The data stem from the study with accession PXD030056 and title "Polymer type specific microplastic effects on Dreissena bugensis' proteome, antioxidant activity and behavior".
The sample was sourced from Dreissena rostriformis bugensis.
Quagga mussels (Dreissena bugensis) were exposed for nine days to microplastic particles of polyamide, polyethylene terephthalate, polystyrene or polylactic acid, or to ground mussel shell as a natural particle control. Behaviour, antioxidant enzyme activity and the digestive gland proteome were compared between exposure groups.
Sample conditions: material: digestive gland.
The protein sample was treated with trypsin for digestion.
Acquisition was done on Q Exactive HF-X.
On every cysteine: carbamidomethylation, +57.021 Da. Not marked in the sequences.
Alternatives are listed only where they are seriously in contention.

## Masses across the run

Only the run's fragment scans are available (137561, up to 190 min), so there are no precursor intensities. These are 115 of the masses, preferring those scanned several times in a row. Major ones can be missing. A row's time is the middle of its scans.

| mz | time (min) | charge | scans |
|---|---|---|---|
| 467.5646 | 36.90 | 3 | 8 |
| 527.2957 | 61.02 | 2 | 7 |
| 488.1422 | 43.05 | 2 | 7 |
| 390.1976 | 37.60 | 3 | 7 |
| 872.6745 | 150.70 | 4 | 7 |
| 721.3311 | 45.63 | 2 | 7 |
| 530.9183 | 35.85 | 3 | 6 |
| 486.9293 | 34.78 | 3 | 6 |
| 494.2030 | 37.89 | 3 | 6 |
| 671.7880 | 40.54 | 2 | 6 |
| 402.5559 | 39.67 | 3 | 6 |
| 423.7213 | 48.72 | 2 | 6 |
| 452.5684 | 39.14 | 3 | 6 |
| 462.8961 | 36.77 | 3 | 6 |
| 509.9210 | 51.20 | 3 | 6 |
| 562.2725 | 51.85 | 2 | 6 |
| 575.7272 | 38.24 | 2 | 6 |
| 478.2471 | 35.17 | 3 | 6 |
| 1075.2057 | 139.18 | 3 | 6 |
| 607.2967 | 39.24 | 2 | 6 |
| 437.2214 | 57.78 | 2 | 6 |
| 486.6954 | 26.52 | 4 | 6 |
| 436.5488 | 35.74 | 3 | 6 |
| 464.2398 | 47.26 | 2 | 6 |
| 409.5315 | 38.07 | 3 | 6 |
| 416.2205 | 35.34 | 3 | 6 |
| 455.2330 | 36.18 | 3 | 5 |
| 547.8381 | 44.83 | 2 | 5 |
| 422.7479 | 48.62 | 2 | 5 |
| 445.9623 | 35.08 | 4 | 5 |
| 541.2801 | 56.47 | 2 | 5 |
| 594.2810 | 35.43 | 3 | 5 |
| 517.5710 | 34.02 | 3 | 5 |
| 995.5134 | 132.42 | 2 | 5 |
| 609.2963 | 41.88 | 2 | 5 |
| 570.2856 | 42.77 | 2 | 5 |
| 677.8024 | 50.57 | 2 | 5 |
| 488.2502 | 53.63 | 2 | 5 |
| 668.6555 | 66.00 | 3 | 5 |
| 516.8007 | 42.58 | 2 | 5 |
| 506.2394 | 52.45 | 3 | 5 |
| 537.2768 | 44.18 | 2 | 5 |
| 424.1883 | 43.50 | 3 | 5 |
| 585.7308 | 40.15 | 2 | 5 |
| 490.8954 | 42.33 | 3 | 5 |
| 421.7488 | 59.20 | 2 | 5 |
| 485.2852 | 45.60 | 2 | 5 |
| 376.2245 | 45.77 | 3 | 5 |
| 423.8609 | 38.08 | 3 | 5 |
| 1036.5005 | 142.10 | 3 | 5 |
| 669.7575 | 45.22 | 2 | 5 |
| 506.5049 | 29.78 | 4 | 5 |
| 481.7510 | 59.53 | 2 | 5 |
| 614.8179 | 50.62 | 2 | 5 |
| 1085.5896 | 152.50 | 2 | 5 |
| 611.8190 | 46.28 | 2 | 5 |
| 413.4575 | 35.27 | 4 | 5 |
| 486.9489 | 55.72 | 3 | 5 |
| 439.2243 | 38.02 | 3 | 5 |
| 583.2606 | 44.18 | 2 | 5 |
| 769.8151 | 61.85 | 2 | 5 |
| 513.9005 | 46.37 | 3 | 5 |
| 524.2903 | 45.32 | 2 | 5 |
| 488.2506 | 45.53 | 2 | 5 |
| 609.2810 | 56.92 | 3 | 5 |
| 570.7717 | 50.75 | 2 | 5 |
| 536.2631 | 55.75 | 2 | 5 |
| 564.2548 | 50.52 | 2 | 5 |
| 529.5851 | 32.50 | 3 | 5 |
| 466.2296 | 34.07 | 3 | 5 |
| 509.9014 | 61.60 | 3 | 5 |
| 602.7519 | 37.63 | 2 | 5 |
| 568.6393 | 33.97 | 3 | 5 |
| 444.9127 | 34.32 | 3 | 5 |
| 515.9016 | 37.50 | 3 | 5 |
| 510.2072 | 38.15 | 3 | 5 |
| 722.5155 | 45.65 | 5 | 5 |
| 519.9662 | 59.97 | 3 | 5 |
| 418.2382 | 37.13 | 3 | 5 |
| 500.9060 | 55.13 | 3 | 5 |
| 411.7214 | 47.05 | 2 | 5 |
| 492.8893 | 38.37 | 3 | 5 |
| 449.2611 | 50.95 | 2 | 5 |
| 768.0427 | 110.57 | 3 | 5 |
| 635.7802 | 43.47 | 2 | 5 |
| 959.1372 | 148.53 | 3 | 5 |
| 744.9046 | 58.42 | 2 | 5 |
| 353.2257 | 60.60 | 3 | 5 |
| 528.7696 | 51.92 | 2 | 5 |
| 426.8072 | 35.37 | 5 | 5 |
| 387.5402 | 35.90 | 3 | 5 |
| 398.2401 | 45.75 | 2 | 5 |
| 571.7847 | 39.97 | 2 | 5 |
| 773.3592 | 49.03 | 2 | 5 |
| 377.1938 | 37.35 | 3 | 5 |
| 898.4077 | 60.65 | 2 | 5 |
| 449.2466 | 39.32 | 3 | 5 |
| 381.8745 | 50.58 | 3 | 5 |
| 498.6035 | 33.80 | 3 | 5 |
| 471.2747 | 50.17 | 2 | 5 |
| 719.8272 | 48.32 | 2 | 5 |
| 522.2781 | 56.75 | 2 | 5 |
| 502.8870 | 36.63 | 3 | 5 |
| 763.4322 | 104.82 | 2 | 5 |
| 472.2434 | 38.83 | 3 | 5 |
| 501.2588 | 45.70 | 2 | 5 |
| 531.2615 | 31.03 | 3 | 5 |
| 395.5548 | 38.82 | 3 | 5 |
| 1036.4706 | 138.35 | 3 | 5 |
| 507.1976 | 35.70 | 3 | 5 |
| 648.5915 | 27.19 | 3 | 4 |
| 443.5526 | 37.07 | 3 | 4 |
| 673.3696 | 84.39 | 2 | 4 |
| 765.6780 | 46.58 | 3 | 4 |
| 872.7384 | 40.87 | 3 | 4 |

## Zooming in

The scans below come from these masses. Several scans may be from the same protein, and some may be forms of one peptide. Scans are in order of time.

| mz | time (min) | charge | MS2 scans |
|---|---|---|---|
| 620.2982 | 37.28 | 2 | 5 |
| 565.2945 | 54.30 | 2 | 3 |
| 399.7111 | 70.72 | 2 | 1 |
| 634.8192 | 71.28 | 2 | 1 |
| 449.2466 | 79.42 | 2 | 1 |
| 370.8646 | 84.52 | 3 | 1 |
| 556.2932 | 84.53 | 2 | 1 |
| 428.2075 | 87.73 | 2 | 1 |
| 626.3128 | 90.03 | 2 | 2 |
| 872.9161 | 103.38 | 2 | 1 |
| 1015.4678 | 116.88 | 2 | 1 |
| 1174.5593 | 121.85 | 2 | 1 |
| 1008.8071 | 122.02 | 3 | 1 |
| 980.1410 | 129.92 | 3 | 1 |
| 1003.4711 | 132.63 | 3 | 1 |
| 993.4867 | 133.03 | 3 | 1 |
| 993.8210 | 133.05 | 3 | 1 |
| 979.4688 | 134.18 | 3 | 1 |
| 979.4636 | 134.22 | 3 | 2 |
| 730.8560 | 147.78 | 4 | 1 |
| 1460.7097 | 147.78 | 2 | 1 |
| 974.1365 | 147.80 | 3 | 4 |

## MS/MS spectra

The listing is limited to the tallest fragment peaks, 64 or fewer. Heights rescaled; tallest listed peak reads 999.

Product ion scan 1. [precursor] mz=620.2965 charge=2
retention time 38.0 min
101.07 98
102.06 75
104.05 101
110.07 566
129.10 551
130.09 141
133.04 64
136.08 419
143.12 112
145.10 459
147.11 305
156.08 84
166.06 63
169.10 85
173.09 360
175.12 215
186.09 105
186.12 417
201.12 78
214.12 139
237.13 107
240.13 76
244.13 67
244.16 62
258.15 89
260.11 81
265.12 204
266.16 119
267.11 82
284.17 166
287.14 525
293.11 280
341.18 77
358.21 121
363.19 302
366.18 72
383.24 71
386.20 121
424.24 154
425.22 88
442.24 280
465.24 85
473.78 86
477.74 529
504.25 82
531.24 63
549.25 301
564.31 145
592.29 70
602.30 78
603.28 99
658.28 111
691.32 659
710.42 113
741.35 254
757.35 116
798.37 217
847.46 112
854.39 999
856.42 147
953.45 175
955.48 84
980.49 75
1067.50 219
Matches:
1. TANVYAAGESEK - 0.99
Interpreted peaks: immonium E = 102.06; y1-H2O+ = 129.10; y1-NH3+ = 130.09; immonium Y = 136.08; a2+ = 145.10; y1+ = 147.11; b2+ = 173.09; int. AN = 186.09; int. NV-CO = 186.12; int. NV = 214.12; y2-H2O+ = 258.15; b3+ = 287.14; a4+ = 358.21; y3+ = 363.19; b4+ = 386.20; y5-H2O+ = 531.24; y5+ = 549.25; b6-H2O+ = 602.30; b6-NH3+ = 603.28; y7+ = 691.32; y8+ = 854.39; y9+ = 953.45; y10+ = 1067.50

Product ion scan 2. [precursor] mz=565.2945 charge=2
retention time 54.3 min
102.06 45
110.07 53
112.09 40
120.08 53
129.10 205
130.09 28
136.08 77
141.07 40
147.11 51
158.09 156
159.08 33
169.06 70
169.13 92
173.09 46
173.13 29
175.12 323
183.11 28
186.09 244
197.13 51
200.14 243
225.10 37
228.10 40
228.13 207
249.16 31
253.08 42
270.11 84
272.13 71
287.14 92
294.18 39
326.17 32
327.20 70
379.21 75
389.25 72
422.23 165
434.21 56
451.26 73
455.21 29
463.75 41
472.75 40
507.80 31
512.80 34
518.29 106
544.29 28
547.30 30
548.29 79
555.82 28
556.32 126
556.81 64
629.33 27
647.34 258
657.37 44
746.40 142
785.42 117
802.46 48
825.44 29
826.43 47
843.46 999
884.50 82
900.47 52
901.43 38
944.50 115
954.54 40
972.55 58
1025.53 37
Matches:
1. NATPVEETLR - 0.99
Interpreted peaks: immonium E = 102.06; immonium R-NH3 = 112.09; a2+ = 158.09; b2-NH3+ = 169.06; int. PV-CO = 169.13; int. AT = 173.09; y1+ = 175.12; b2+ = 186.09; int. PV = 197.13; b3-NH3+ = 270.11; b3+ = 287.14; int. PVE = 326.17; y3+ = 389.25; y7++ = 422.23; int. PVEE = 455.21; y8-H2O++ = 463.75; y8++ = 472.75; y4+ = 518.29; y5-H2O+ = 629.33; y5+ = 647.34; y6+ = 746.40; y7-H2O+ = 825.44; y7-NH3+ = 826.43; y7+ = 843.46; y8+ = 944.50

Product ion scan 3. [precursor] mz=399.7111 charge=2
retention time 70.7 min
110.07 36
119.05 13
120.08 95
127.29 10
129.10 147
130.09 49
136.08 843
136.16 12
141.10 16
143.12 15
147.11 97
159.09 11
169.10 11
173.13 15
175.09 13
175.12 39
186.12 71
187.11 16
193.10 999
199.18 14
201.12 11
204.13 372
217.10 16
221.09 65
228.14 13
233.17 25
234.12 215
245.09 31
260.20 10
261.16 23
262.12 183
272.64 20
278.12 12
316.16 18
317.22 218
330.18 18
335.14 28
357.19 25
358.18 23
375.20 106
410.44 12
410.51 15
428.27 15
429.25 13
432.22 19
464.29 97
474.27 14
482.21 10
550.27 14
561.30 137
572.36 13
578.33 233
Matches:
1. GYNFLGK - 0.98
Interpreted peaks: immonium F = 120.08; y1-H2O+ = 129.10; y1-NH3+ = 130.09; immonium Y = 136.08; y1+ = 147.11; y2-H2O+ = 186.12; y2-NH3+ = 187.11; a2+ = 193.10; y2+ = 204.13; b2+ = 221.09; int. FL-CO = 233.17; int. NF-CO = 234.12; int. FL = 261.16; int. NF = 262.12; int. YN = 278.12; y3+ = 317.22; b3+ = 335.14; int. NFL = 375.20; int. NFLG = 432.22; y4+ = 464.29; b4+ = 482.21; y5-NH3+ = 561.30; y5+ = 578.33

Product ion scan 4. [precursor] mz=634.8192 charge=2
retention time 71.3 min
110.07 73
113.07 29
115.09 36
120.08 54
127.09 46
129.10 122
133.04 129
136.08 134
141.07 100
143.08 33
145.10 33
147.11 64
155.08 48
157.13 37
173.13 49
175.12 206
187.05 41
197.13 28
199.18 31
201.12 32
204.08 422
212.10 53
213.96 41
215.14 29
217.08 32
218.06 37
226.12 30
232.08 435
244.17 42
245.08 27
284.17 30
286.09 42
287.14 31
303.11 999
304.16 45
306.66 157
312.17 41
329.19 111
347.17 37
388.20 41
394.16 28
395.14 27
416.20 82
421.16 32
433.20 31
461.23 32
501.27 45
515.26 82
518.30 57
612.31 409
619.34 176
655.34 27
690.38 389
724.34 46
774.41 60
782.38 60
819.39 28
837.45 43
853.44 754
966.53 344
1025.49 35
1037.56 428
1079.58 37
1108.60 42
Matches: none found

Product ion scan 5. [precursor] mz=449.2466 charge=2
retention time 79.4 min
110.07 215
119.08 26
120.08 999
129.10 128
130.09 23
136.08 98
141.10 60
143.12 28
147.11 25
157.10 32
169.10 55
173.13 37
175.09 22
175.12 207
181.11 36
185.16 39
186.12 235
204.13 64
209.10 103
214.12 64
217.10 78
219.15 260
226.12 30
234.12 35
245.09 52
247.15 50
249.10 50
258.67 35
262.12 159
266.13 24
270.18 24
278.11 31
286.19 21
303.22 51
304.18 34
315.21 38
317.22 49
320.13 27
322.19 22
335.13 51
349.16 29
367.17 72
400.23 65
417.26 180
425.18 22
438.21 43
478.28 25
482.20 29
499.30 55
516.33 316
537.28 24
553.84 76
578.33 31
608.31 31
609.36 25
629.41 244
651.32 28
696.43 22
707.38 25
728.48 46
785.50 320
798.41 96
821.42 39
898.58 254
Relative to scan 3, this peptide measures about 99.07 Da heavier. Shared peaks include that scan's y1+, y2+, y3+ and y5+.
Matches:
1. VGYNFLGK - 0.90
Interpreted peaks: immonium F = 120.08; a2+ = 129.10; y1-NH3+ = 130.09; immonium Y = 136.08; y1+ = 147.11; b2+ = 157.10; y2-H2O+ = 186.12; y2+ = 204.13; y3+ = 317.22; int. GYN = 335.13; int. YNF = 425.18; int. GYNF = 482.20; y5+ = 578.33; y7+ = 798.41
Likely interfering peptide: VFNVTQHALGVIVNKR, charge 4, m/z 449.51; its peaks: y1+ = 175.12; b2+ = 247.15; y2+ = 303.22; y3+ = 417.26; y4+ = 516.33; y5+ = 629.41; y6+ = 728.48; y7+ = 785.50; y8+ = 898.58

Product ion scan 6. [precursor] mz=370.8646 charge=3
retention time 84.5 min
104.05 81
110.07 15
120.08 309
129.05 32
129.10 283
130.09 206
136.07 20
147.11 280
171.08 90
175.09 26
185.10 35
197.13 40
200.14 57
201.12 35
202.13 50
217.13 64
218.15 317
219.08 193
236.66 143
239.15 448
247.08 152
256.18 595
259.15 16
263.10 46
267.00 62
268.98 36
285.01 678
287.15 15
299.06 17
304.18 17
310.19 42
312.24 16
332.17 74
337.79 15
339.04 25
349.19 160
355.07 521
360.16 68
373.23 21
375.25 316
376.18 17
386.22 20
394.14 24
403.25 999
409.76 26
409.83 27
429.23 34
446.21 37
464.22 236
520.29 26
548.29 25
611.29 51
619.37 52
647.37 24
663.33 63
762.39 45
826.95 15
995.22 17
Matches:
1. VRFPFDMAK - 0.99
Interpreted peaks: immonium M = 104.05; b2-NH3++ = 120.08; y1-H2O+ = 129.10; y1-NH3+ = 130.09; y1+ = 147.11; y2-H2O+ = 200.14; y2-NH3+ = 201.12; b3++ = 202.13; y2+ = 218.15; int. DM-CO = 219.08; b2-NH3+ = 239.15; int. DM = 247.08; b2+ = 256.18; int. FD = 263.10; int. RF = 304.18; y3+ = 349.19; int. PFD = 360.16; a3+ = 375.25; b3-NH3+ = 386.22; int. FDM = 394.14; b3+ = 403.25; y4-H2O+ = 446.21; y4+ = 464.22; y5+ = 611.29; a5+ = 619.37; b5+ = 647.37; b6+ = 762.39

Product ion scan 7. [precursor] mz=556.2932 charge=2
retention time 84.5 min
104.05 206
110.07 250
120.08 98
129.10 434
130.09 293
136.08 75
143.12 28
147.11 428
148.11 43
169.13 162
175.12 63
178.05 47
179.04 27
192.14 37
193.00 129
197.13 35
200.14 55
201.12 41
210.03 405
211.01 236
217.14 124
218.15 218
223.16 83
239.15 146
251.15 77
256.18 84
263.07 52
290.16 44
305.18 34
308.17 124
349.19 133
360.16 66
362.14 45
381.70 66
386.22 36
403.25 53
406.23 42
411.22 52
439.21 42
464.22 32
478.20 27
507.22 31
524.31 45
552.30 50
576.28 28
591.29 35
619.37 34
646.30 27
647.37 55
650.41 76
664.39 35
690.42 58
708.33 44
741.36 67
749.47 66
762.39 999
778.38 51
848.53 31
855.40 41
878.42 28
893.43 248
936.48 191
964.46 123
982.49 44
Matches:
1. VRFPFDMAK as its M+1 isotope - 0.99
Interpreted peaks: immonium M = 104.05; immonium F = 120.08; y1-H2O+ = 129.10; y1-NH3+ = 130.09; y1+ = 147.11; y2-H2O+ = 200.14; y2-NH3+ = 201.12; y2+ = 218.15; b2-NH3+ = 239.15; b2+ = 256.18; y3+ = 349.19; int. PFD = 360.16; b6++ = 381.70; b3-NH3+ = 386.22; b3+ = 403.25; y4+ = 464.22; int. FPFD = 507.22; a5+ = 619.37; b5+ = 647.37; y6+ = 708.33; b6+ = 762.39; y7+ = 855.40; b7+ = 893.43; a8+ = 936.48; b8+ = 964.46

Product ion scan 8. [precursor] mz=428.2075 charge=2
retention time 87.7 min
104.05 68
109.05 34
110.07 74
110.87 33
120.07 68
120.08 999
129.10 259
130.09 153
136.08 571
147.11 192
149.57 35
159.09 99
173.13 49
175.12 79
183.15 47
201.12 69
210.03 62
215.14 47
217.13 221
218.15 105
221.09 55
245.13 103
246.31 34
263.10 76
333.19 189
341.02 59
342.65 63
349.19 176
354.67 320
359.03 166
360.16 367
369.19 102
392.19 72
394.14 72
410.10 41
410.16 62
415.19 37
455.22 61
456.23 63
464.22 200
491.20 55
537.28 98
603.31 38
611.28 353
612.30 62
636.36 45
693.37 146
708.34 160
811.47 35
Compared with scan 6, the neutral mass is about 255.17 Da lighter. Recurring here: that scan's y1+, y2+, y3+, y4+ and y5+.
Matches:
1. FPFDMAK - 0.99
Interpreted peaks: immonium M = 104.05; immonium F = 120.08; y1-H2O+ = 129.10; y1-NH3+ = 130.09; y1+ = 147.11; y2-NH3+ = 201.12; a2+ = 217.13; y2+ = 218.15; b2+ = 245.13; int. FD = 263.10; y3+ = 349.19; y6++ = 354.67; int. PFD = 360.16; int. FDM = 394.14; y4+ = 464.22; int. PFDM = 491.20; y5+ = 611.28; y6+ = 708.34

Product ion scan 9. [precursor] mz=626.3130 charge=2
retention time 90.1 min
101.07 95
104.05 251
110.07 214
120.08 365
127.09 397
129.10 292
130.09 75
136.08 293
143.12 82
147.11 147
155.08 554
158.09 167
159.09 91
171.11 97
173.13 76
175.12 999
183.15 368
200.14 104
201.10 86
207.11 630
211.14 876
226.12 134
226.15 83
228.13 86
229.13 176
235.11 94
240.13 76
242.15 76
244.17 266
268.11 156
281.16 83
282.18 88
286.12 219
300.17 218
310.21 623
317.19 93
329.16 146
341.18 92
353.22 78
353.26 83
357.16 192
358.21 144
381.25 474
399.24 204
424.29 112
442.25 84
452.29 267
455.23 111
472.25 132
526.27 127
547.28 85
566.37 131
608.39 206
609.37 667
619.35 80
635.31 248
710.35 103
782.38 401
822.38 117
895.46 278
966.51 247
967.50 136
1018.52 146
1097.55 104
Matches:
1. GPMALFYNNPK - 0.99
Interpreted peaks: immonium M = 104.05; immonium F = 120.08; a2+ = 127.09; y1-H2O+ = 129.10; y1-NH3+ = 130.09; immonium Y = 136.08; y1+ = 147.11; b2+ = 155.08; y2-H2O+ = 226.15; y2+ = 244.17; b3-H2O+ = 268.11; b3+ = 286.12; a4+ = 329.16; y3-NH3+ = 341.18; b4+ = 357.16; y3+ = 358.21; y4-NH3+ = 455.23; y4+ = 472.25; y5+ = 635.31; y6+ = 782.38; y7+ = 895.46; y8+ = 966.51; y9+ = 1097.55

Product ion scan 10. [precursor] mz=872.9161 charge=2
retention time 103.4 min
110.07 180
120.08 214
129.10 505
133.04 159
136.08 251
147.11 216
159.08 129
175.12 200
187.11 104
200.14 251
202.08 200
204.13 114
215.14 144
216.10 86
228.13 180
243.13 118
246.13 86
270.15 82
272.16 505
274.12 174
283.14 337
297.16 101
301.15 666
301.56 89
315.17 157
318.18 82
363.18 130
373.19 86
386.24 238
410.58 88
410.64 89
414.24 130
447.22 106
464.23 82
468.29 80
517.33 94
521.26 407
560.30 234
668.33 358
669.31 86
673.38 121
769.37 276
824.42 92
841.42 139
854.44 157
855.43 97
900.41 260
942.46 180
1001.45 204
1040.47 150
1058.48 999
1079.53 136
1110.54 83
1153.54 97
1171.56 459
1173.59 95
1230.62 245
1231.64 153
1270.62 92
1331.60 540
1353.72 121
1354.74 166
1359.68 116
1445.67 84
Matches:
1. VSNICLGTMTFGTTDK - 0.99
Interpreted peaks: immonium F = 120.08; y1-H2O+ = 129.10; immonium C(cam) = 133.04; y1+ = 147.11; int. GT = 159.08; b2+ = 187.11; int. NI-CO = 200.14; int. SN = 202.08; int. NI = 228.13; int. IC-CO = 246.13; int. LGT = 272.16; int. IC = 274.12; b3-H2O+ = 283.14; int. SNI-H2O = 297.16; b3+ = 301.15; int. SNI = 315.17; y3+ = 363.18; a4+ = 386.24; b4+ = 414.24; y4+ = 464.23; y5+ = 521.26; y6+ = 668.33; y7+ = 769.37; y8+ = 900.41; y9+ = 1001.45; y10-H2O+ = 1040.47; y10+ = 1058.48; y11-H2O+ = 1153.54; y11+ = 1171.56; y12+ = 1331.60

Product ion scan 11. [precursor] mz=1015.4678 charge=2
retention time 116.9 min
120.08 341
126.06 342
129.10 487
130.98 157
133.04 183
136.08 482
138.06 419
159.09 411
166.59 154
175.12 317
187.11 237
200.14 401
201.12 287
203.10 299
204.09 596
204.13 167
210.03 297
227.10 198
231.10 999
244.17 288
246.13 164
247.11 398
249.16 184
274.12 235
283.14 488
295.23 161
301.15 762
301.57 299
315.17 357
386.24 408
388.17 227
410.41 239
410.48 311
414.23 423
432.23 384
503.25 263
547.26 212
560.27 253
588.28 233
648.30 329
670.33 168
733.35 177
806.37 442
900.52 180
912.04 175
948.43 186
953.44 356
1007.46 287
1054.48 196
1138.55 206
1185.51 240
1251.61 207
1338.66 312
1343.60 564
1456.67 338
Relative to scan 10, this peptide measures about 285.10 Da heavier. Recurring here: that scan's b2+, b3+ and b4+. Shifted by that mass: scan 10's y3+ to 648.30 (y6+ here), y5+ to 806.37 (y8+ here), y6+ to 953.44 (y9+ here), y7+ to 1054.48 (y10+ here), y8+ to 1185.51 (y11+ here).
Matches:
1. VSNICLGTMTFGTTDKGPM - 0.99
Interpreted peaks: immonium F = 120.08; immonium C(cam) = 133.04; b2+ = 187.11; y2+ = 247.11; b3-H2O+ = 283.14; b3+ = 301.15; int. SNI = 315.17; a4+ = 386.24; int. NIC = 388.17; b4+ = 414.23; y4+ = 432.23; y5+ = 547.26; y6+ = 648.30; b6-NH3+ = 670.33; y8+ = 806.37; y9+ = 953.44; y10+ = 1054.48; y11+ = 1185.51; y13+ = 1343.60; y14+ = 1456.67

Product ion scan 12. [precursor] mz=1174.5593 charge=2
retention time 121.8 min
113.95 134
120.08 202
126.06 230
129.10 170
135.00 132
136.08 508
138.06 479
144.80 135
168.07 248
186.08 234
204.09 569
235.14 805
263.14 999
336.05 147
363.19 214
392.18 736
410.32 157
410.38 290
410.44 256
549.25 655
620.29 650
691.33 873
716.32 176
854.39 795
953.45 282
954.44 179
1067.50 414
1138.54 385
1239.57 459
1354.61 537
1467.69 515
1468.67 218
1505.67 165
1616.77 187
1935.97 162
Matches:
1. YVELGGNFIDTANVYAAGESEK as its M+1 isotope - 0.98
Interpreted peaks: immonium F = 120.08; y1-H2O+ = 129.10; immonium Y = 136.08; a2+ = 235.14; b2+ = 263.14; y3+ = 363.19; b3+ = 392.18; y5+ = 549.25; y6+ = 620.29; y7+ = 691.33; b7-NH3+ = 716.32; y8+ = 854.39; y9+ = 953.45; y10+ = 1067.50; y11+ = 1138.54; y12+ = 1239.57; y13+ = 1354.61; y14+ = 1467.69

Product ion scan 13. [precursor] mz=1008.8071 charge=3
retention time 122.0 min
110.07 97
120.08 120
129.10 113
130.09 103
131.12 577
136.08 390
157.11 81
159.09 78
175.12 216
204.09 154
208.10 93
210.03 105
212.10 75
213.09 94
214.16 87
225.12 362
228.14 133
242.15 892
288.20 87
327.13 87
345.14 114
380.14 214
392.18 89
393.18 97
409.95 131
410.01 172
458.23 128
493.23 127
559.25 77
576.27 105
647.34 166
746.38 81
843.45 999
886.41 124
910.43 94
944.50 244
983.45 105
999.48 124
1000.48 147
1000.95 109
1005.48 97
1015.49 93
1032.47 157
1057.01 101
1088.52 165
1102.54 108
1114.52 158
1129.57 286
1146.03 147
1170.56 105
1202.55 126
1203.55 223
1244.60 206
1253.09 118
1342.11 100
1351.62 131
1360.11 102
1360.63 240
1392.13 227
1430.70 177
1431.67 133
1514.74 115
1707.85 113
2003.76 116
Against scan 2, the neutral mass is about 1894.83 Da heavier. Shared peaks include that scan's y1+, y5+, y7+ and y8+.
Matches:
1. LQTDYIDLYQGHM(+15.99)WDNATPVEETLR - 0.99
Interpreted peaks: immonium H = 110.07; immonium Y = 136.08; y1-H2O+ = 157.11; immonium W = 159.09; y1+ = 175.12; a2+ = 214.16; b2-NH3+ = 225.12; b2+ = 242.15; y2+ = 288.20; int. QTD-H2O = 327.13; int. QTD = 345.14; int. TDY = 380.14; int. DYI = 392.18; b4+ = 458.23; y5+ = 647.34; y7+ = 843.45; y15++ = 886.41; y8+ = 944.50; y18++ = 1088.52; y10+ = 1129.57; y19++ = 1146.03; y20-CH4SO++ = 1170.56; y20++ = 1202.55; y11+ = 1244.60; b23-H2O++ = 1360.11; y23++ = 1392.13; y12+ = 1430.70

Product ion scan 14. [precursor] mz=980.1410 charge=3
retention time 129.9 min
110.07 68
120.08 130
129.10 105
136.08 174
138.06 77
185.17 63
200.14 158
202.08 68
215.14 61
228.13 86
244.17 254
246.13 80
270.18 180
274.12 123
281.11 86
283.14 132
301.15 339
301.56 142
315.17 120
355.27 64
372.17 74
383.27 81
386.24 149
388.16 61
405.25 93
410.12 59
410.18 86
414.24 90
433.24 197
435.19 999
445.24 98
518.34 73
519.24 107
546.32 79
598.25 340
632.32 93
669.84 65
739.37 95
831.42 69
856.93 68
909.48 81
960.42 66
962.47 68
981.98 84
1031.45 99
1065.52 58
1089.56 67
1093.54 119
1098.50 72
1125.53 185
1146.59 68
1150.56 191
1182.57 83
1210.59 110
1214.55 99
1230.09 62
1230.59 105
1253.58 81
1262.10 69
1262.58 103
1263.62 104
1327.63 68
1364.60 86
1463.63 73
Matches:
1. VSNICLGTMTFGTTDKGPM(+15.99)GLFFSNPK as its M+2 isotope - 0.80
2. VSNICLGTMTFGTTDKGP(+15.99)MGLFFSNPK as its M+2 isotope - 0.10
The site of the modification is ambiguous.
Interpreted peaks for the first candidate: immonium F = 120.08; y1-H2O+ = 129.10; y2+ = 244.17; b3-H2O+ = 283.14; b3+ = 301.15; int. SNI = 315.17; a4+ = 386.24; int. NIC = 388.16; b4+ = 414.24; y4+ = 445.24; y12++ = 669.84; y6+ = 739.37; y16++ = 856.93; y8+ = 909.48; y21-CH4SO++ = 1093.54; y21++ = 1125.53; y11-CH4SO+ = 1146.59; y11+ = 1210.59; y23-CH4SO++ = 1230.09; y23-CH4SO++ isotope = 1230.59; y23-NH3++ = 1253.58; y23++ = 1262.10

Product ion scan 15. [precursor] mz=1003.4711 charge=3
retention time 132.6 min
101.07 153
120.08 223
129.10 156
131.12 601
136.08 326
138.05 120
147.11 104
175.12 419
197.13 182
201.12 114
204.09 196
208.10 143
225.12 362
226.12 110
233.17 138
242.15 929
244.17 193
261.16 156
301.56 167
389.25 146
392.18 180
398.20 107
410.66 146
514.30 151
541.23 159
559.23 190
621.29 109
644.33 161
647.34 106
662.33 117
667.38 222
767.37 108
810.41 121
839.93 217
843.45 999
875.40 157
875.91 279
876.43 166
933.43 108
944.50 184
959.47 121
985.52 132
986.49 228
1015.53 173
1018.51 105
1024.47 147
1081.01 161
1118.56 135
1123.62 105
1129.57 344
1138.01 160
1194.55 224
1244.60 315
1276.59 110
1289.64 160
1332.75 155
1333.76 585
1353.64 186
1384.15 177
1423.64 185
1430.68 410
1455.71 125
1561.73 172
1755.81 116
Against scan 13, the neutral mass is about 16.01 Da lighter. Recurring here: scan 13's b2+, y1+, y5+, y7+, y8+, y10+, y11+ and y12+. Shifted by that mass, divided by the ion's charge: scan 13's y19++ to 1138.01, y20++ to 1194.55, y23++ to 1384.15.
Matches:
1. LQTDYIDLYQGHMWDNATPVEETLR - 0.99
Interpreted peaks: immonium Q = 101.07; immonium Y = 136.08; y1+ = 175.12; int. PV = 197.13; b2-NH3+ = 225.12; b2+ = 242.15; y3+ = 389.25; int. DYI = 392.18; b5+ = 621.29; y5+ = 647.34; y7+ = 843.45; y16-H2O++ = 933.43; y8+ = 944.50; y9+ = 1015.53; y10+ = 1129.57; y19++ = 1138.01; y20++ = 1194.55; y11+ = 1244.60; y23++ = 1384.15; y12+ = 1430.68; y13+ = 1561.73; y15+ = 1755.81

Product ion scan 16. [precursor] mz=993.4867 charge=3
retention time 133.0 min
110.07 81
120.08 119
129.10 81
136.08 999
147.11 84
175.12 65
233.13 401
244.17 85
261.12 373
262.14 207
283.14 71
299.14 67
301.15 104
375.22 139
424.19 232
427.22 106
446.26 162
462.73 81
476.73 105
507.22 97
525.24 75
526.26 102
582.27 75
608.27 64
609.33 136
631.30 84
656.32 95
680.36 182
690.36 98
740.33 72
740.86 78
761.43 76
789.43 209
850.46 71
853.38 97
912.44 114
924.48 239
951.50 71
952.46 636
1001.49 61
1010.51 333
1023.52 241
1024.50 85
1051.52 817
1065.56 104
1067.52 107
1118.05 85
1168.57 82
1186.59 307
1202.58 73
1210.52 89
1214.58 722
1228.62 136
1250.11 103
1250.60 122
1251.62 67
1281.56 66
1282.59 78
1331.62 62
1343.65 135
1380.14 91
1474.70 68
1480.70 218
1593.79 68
Matches:
1. VSNICLGTMTFGTTDKGPMALFYNNPK as its M+1 isotope - 0.75
Interpreted peaks: immonium F = 120.08; y1-H2O+ = 129.10; immonium Y = 136.08; y1+ = 147.11; y2+ = 244.17; b3-H2O+ = 283.14; b3+ = 301.15; y12++ = 690.36; y18++ = 1001.49; y22++ = 1202.58; y11+ = 1251.62; y23++ = 1282.59

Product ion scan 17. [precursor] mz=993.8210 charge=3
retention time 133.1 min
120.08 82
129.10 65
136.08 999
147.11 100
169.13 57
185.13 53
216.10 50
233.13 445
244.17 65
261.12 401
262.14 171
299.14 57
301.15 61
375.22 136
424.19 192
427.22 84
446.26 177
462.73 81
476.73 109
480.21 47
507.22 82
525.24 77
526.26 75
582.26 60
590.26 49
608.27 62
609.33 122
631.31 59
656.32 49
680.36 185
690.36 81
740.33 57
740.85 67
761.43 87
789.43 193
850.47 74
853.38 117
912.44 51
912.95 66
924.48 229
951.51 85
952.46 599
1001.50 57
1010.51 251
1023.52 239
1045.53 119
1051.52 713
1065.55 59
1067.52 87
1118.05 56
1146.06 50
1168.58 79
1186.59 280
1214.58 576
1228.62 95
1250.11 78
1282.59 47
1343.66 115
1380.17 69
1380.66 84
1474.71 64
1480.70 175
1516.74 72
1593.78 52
Matches:
1. VSNICLGTMTFGTTDKGPMALFYNNPK as its M+2 isotope - 0.55
Interpreted peaks: immonium F = 120.08; y1-H2O+ = 129.10; immonium Y = 136.08; y1+ = 147.11; y2+ = 244.17; b3+ = 301.15; y12++ = 690.36; y18++ = 1001.50; y21++ = 1146.06; y23++ = 1282.59

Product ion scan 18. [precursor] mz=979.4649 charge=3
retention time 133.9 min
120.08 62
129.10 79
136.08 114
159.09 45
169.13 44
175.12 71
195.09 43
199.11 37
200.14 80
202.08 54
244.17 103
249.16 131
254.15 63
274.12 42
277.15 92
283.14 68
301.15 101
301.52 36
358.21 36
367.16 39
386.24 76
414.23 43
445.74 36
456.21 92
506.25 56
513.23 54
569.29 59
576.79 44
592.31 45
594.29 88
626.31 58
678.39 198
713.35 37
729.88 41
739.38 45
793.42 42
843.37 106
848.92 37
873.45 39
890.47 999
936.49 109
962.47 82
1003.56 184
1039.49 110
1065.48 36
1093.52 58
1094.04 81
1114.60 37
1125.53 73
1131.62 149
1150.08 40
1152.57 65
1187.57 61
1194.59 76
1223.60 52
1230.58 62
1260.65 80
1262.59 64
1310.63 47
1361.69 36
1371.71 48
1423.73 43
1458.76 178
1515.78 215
Matches:
1. VSNICLGTM(+15.99)TFGTTDKGPMGLFFSNPK - 0.90
Interpreted peaks: immonium F = 120.08; y1-H2O+ = 129.10; y2+ = 244.17; b3-H2O+ = 283.14; b3+ = 301.15; y3+ = 358.21; a4+ = 386.24; b4+ = 414.23; y10++ = 569.29; y5+ = 592.31; y6+ = 739.38; y16++ = 848.92; y21++ = 1125.53; y11+ = 1194.59

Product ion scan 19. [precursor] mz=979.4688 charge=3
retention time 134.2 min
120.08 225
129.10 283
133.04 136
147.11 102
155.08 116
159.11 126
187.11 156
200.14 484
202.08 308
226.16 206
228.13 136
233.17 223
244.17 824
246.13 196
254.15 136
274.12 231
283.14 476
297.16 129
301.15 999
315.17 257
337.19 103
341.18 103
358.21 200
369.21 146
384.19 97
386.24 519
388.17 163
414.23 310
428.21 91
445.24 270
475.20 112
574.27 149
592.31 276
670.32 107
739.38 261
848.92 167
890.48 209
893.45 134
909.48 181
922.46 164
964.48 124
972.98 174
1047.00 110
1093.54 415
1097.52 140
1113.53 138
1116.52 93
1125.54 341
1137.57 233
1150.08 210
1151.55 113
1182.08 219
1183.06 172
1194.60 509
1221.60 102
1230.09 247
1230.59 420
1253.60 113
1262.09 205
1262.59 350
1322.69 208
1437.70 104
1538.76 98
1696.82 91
The same precursor as scan 18 and at about the same time. Recurring here: scan 18's b4+, y2+, y3+, y5+, y6+, y11+, y16++ and y21++.
Matches:
1. VSNICLGTM(+15.99)TFGTTDKGPMGLFFSNPK - 0.99
Interpreted peaks: immonium F = 120.08; y1-H2O+ = 129.10; immonium C(cam) = 133.04; y1+ = 147.11; int. GP = 155.08; a2+ = 159.11; b2+ = 187.11; int. NI-CO = 200.14; int. SN = 202.08; y2-H2O+ = 226.16; int. NI = 228.13; y2+ = 244.17; int. IC-CO = 246.13; int. IC = 274.12; b3-H2O+ = 283.14; int. SNI-H2O = 297.16; b3+ = 301.15; int. SNI = 315.17; y3-NH3+ = 341.18; y3+ = 358.21; a4+ = 386.24; int. NIC = 388.17; b4+ = 414.23; y4-NH3+ = 428.21; y4+ = 445.24; int. SNIC = 475.20; b5+ = 574.27; y5+ = 592.31; b6-NH3+ = 670.32; y6+ = 739.38; y16++ = 848.92; y8+ = 909.48; y17++ = 922.46; y18++ = 972.98; y21-CH4SO++ = 1093.54; y21-H2O++ = 1116.52; y21++ = 1125.54; y10+ = 1137.57; y22-CH4SO++ = 1150.08; y22++ = 1182.08; y11+ = 1194.60; y23-CH4SO++ = 1230.09; y23-CH4SO++ isotope = 1230.59; y23++ = 1262.09; y23++ isotope = 1262.59; y12+ = 1322.69; y14+ = 1538.76

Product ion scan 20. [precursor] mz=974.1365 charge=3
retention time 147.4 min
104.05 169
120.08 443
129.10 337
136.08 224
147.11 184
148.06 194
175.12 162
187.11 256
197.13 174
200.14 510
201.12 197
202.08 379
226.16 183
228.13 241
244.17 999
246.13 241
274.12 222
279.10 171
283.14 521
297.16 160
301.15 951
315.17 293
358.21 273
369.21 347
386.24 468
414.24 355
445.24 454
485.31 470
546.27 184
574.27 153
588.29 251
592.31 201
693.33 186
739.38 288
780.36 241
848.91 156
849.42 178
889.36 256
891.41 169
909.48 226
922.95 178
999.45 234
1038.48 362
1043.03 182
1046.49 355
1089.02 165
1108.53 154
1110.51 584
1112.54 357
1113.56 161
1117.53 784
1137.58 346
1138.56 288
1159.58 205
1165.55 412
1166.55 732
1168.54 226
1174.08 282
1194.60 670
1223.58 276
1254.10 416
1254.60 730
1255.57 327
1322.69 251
Relative to scan 18, the neutral mass is about 15.99 Da lighter. Recurring here: scan 18's b3+, b4+, y2+, y3+, y5+, y6+, y11+ and y16++. Shifted by that mass, divided by the ion's charge: that scan's y21++ to 1117.53.
Matches:
1. VSNICLGTMTFGTTDKGPMGLFFSNPK - 0.99
Interpreted peaks: immonium M = 104.05; immonium F = 120.08; y1-H2O+ = 129.10; y1+ = 147.11; b2+ = 187.11; int. NI-CO = 200.14; int. SN = 202.08; y2-H2O+ = 226.16; int. NI = 228.13; y2+ = 244.17; int. IC-CO = 246.13; int. IC = 274.12; b3-H2O+ = 283.14; int. SNI-H2O = 297.16; b3+ = 301.15; int. SNI = 315.17; y3+ = 358.21; a4+ = 386.24; b4+ = 414.24; y4+ = 445.24; y5+ = 592.31; y6+ = 739.38; y16++ = 848.91; y16++ isotope = 849.42; y8+ = 909.48; y20++ = 1089.02; y21-H2O++ = 1108.53; y21++ = 1117.53; y10+ = 1137.58; y22++ = 1174.08; y11+ = 1194.60; y23++ = 1254.10; y23++ isotope = 1254.60; y12+ = 1322.69
Likely interfering peptide: VISSILLLGNM(+15.99)VFQQDR, charge 2, m/z 975.03; its peaks: y1+ = 175.12; y4+ = 546.27; y5+ = 693.33; y9+ = 1110.51; y10+ = 1223.58

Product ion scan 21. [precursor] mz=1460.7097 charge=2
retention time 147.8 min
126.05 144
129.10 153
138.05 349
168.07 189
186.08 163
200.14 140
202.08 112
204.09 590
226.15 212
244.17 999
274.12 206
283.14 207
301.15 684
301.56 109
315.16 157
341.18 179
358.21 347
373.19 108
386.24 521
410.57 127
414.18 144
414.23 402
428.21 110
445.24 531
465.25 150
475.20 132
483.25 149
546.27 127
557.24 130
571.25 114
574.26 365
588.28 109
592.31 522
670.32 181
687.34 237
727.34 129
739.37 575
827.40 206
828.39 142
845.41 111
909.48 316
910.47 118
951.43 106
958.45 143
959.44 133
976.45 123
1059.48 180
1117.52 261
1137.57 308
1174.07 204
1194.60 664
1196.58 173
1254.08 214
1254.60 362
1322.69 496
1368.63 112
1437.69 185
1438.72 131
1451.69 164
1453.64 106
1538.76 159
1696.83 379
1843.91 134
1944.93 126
The same neutral mass as scan 20, at another charge and at about the same time. Shared peaks include that scan's y6+, y8+, y10+, y11+, y12+, y21++, y22++ and y23++.
Matches:
1. VSNICLGTMTFGTTDKGPMGLFFSNPK - 0.99
Interpreted peaks: y1-H2O+ = 129.10; int. SN = 202.08; y2-H2O+ = 226.15; y2+ = 244.17; int. IC = 274.12; b3-H2O+ = 283.14; b3+ = 301.15; int. SNI = 315.16; y3-NH3+ = 341.18; y3+ = 358.21; a4+ = 386.24; b4+ = 414.23; y4-NH3+ = 428.21; y4+ = 445.24; int. GLFF = 465.25; int. SNIC = 475.20; a5+ = 546.27; b5-NH3+ = 557.24; b5+ = 574.26; y5+ = 592.31; b6-NH3+ = 670.32; b6+ = 687.34; b7-NH3+ = 727.34; y6+ = 739.37; b8-H2O+ = 827.40; b8-NH3+ = 828.39; b8+ = 845.41; y8+ = 909.48; b9-H2O+ = 958.45; b9-NH3+ = 959.44; b9+ = 976.45; b10-H2O+ = 1059.48; y21++ = 1117.52; y10+ = 1137.57; y22++ = 1174.07; y11+ = 1194.60; y23++ = 1254.08; y12+ = 1322.69; parent-H2O++ = 1451.69; y14+ = 1538.76; y16+ = 1696.83; y17+ = 1843.91; y18+ = 1944.93

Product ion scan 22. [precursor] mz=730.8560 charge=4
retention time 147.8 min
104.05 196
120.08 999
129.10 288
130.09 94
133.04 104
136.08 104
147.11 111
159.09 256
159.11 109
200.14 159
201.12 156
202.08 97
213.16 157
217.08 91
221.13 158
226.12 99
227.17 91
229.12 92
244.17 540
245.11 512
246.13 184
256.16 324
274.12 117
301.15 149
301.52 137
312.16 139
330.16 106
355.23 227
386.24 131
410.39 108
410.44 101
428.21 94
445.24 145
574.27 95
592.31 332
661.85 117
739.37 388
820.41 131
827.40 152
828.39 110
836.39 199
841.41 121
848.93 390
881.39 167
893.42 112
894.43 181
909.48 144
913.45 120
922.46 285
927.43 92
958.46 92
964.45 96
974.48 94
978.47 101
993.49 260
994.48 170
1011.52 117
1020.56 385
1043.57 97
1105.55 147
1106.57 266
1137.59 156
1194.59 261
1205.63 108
Same neutral mass as scan 20, in a different charge state and at about the same time. The peaks in common include that scan's y2+, y4+, y5+, y6+, y8+, y10+, y11+ and y16++.
Matches:
1. VSNICLGTMTFGTTDKGPMGLFFSNPK - 0.99
Interpreted peaks: immonium M = 104.05; immonium F = 120.08; y1-H2O+ = 129.10; y1-NH3+ = 130.09; immonium C(cam) = 133.04; y1+ = 147.11; a2+ = 159.11; int. SN = 202.08; int. TD = 217.08; y2+ = 244.17; int. IC-CO = 246.13; int. IC = 274.12; b3+ = 301.15; y4-NH3+ = 428.21; y4+ = 445.24; b5+ = 574.27; y5+ = 592.31; y12++ = 661.85; y6+ = 739.37; y15++ = 820.41; b8-H2O+ = 827.40; b8-NH3+ = 828.39; y23+++ = 836.39; y16++ = 848.93; y8+ = 909.48; y17-H2O++ = 913.45; y17++ = 922.46; b9-H2O+ = 958.46; y18-NH3++ = 964.45; y10+ = 1137.59; y11+ = 1194.59

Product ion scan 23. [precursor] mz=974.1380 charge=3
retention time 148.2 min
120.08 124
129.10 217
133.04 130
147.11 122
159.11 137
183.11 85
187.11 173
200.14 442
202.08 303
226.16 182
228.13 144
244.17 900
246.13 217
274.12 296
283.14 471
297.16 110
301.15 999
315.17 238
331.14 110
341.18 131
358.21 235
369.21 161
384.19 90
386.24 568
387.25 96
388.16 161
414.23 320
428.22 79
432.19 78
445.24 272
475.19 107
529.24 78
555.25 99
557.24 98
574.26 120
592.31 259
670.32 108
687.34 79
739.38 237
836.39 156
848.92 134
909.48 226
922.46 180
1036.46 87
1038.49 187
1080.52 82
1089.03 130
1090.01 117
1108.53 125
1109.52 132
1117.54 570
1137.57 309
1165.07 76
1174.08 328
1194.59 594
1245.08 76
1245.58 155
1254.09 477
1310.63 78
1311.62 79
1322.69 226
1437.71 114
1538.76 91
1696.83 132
The same neutral mass as scan 22, at another charge and at about the same time. Shared peaks include that scan's y4+, y5+, y6+, y8+, y10+, y11+, y16++ and y17++.
Matches:
1. VSNICLGTMTFGTTDKGPMGLFFSNPK - 0.99
Interpreted peaks: immonium F = 120.08; y1-H2O+ = 129.10; immonium C(cam) = 133.04; y1+ = 147.11; a2+ = 159.11; b2+ = 187.11; int. NI-CO = 200.14; int. SN = 202.08; y2-H2O+ = 226.16; int. NI = 228.13; y2+ = 244.17; int. IC-CO = 246.13; int. IC = 274.12; b3-H2O+ = 283.14; int. SNI-H2O = 297.16; b3+ = 301.15; int. SNI = 315.17; int. CLG = 331.14; y3-NH3+ = 341.18; y3+ = 358.21; a4+ = 386.24; int. NIC = 388.16; b4+ = 414.23; y4-NH3+ = 428.22; int. CLGT = 432.19; y4+ = 445.24; int. SNIC = 475.19; b5-NH3+ = 557.24; b5+ = 574.26; y5+ = 592.31; b6-NH3+ = 670.32; b6+ = 687.34; y6+ = 739.38; y16++ = 848.92; y8+ = 909.48; y17++ = 922.46; y19++ = 1038.49; y20-NH3++ = 1080.52; y20++ = 1089.03; y21-H2O++ = 1108.53; y21++ = 1117.54; y10+ = 1137.57; b22++ = 1165.07; y22++ = 1174.08; y11+ = 1194.59; y23-H2O++ = 1245.08; y23-NH3++ = 1245.58; y23++ = 1254.09; y24++ = 1310.63; y12+ = 1322.69; y13+ = 1437.71; y14+ = 1538.76; y16+ = 1696.83

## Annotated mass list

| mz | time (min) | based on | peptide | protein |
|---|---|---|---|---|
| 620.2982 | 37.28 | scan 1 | TANVYAAGESEK | a variant or close relative of NADP-dependent oxidoreductase domain-containing protein (A0A9D4BVX2) |
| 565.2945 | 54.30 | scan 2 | NATPVEETLR | a variant or close relative of NADP-dependent oxidoreductase domain-containing protein (A0A9D4BVX2) |
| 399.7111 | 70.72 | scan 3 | GYNFLGK | a variant or close relative of NADP-dependent oxidoreductase domain-containing protein (A0A9D4BVX2) |
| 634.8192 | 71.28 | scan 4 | unassigned | - |
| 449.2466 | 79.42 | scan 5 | VGYNFLGK | a variant or close relative of NADP-dependent oxidoreductase domain-containing protein (A0A9D4BVX2) |
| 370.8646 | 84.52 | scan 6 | VRFPFDMAK | a variant or close relative of NADP-dependent oxidoreductase domain-containing protein (A0A9D4BVX2) |
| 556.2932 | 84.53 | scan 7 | VRFPFDMAK as its M+1 isotope | a variant or close relative of NADP-dependent oxidoreductase domain-containing protein (A0A9D4BVX2) |
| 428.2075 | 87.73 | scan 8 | FPFDMAK | a variant or close relative of NADP-dependent oxidoreductase domain-containing protein (A0A9D4BVX2) |
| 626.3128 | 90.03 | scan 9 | GPMALFYNNPK | a variant or close relative of NADP-dependent oxidoreductase domain-containing protein (A0A9D4BVX2) |
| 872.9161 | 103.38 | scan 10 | VSNICLGTMTFGTTDK | NADP-dependent oxidoreductase domain-containing protein (A0A9D4BVX2) |
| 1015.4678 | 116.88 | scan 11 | VSNICLGTMTFGTTDKGPM | NADP-dependent oxidoreductase domain-containing protein (A0A9D4BVX2) |
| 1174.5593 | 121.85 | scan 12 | YVELGGNFIDTANVYAAGESEK as its M+1 isotope | a variant or close relative of NADP-dependent oxidoreductase domain-containing protein (A0A9D4BVX2) |
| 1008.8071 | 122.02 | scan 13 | LQTDYIDLYQGHM(+15.99)WDNATPVEETLR | a variant or close relative of NADP-dependent oxidoreductase domain-containing protein (A0A9D4BVX2) |
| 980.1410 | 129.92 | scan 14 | VSNICLGTMTFGTTDKGPM(+15.99)GLFFSNPK as its M+2 isotope (site uncertain) | NADP-dependent oxidoreductase domain-containing protein (A0A9D4BVX2) |
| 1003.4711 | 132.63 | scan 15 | LQTDYIDLYQGHMWDNATPVEETLR | a variant or close relative of NADP-dependent oxidoreductase domain-containing protein (A0A9D4BVX2) |
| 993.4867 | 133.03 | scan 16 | VSNICLGTMTFGTTDKGPMALFYNNPK as its M+1 isotope (uncertain) | a variant or close relative of NADP-dependent oxidoreductase domain-containing protein (A0A9D4BVX2), if the peptide is right |
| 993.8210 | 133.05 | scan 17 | VSNICLGTMTFGTTDKGPMALFYNNPK as its M+2 isotope (uncertain) | a variant or close relative of NADP-dependent oxidoreductase domain-containing protein (A0A9D4BVX2), if the peptide is right |
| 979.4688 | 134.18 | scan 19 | VSNICLGTM(+15.99)TFGTTDKGPMGLFFSNPK | NADP-dependent oxidoreductase domain-containing protein (A0A9D4BVX2) |
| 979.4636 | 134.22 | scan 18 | VSNICLGTM(+15.99)TFGTTDKGPMGLFFSNPK | NADP-dependent oxidoreductase domain-containing protein (A0A9D4BVX2) |
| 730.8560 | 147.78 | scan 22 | VSNICLGTMTFGTTDKGPMGLFFSNPK | NADP-dependent oxidoreductase domain-containing protein (A0A9D4BVX2) |
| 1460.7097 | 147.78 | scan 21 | VSNICLGTMTFGTTDKGPMGLFFSNPK | NADP-dependent oxidoreductase domain-containing protein (A0A9D4BVX2) |
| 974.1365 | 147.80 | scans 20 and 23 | VSNICLGTMTFGTTDKGPMGLFFSNPK | NADP-dependent oxidoreductase domain-containing protein (A0A9D4BVX2) |

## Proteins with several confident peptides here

- Scans 1, 2, 3, 5, 6, 7, 8, 9, 10, 11, 12, 13, 14, 15, 18, 19, 20, 21, 22 and 23: 12 peptides of NADP-dependent oxidoreductase domain-containing protein (DPMN_070776, A0A9D4BVX2, Dreissena polymorpha) or of its close relatives. Scans 16 and 17 may belong here too.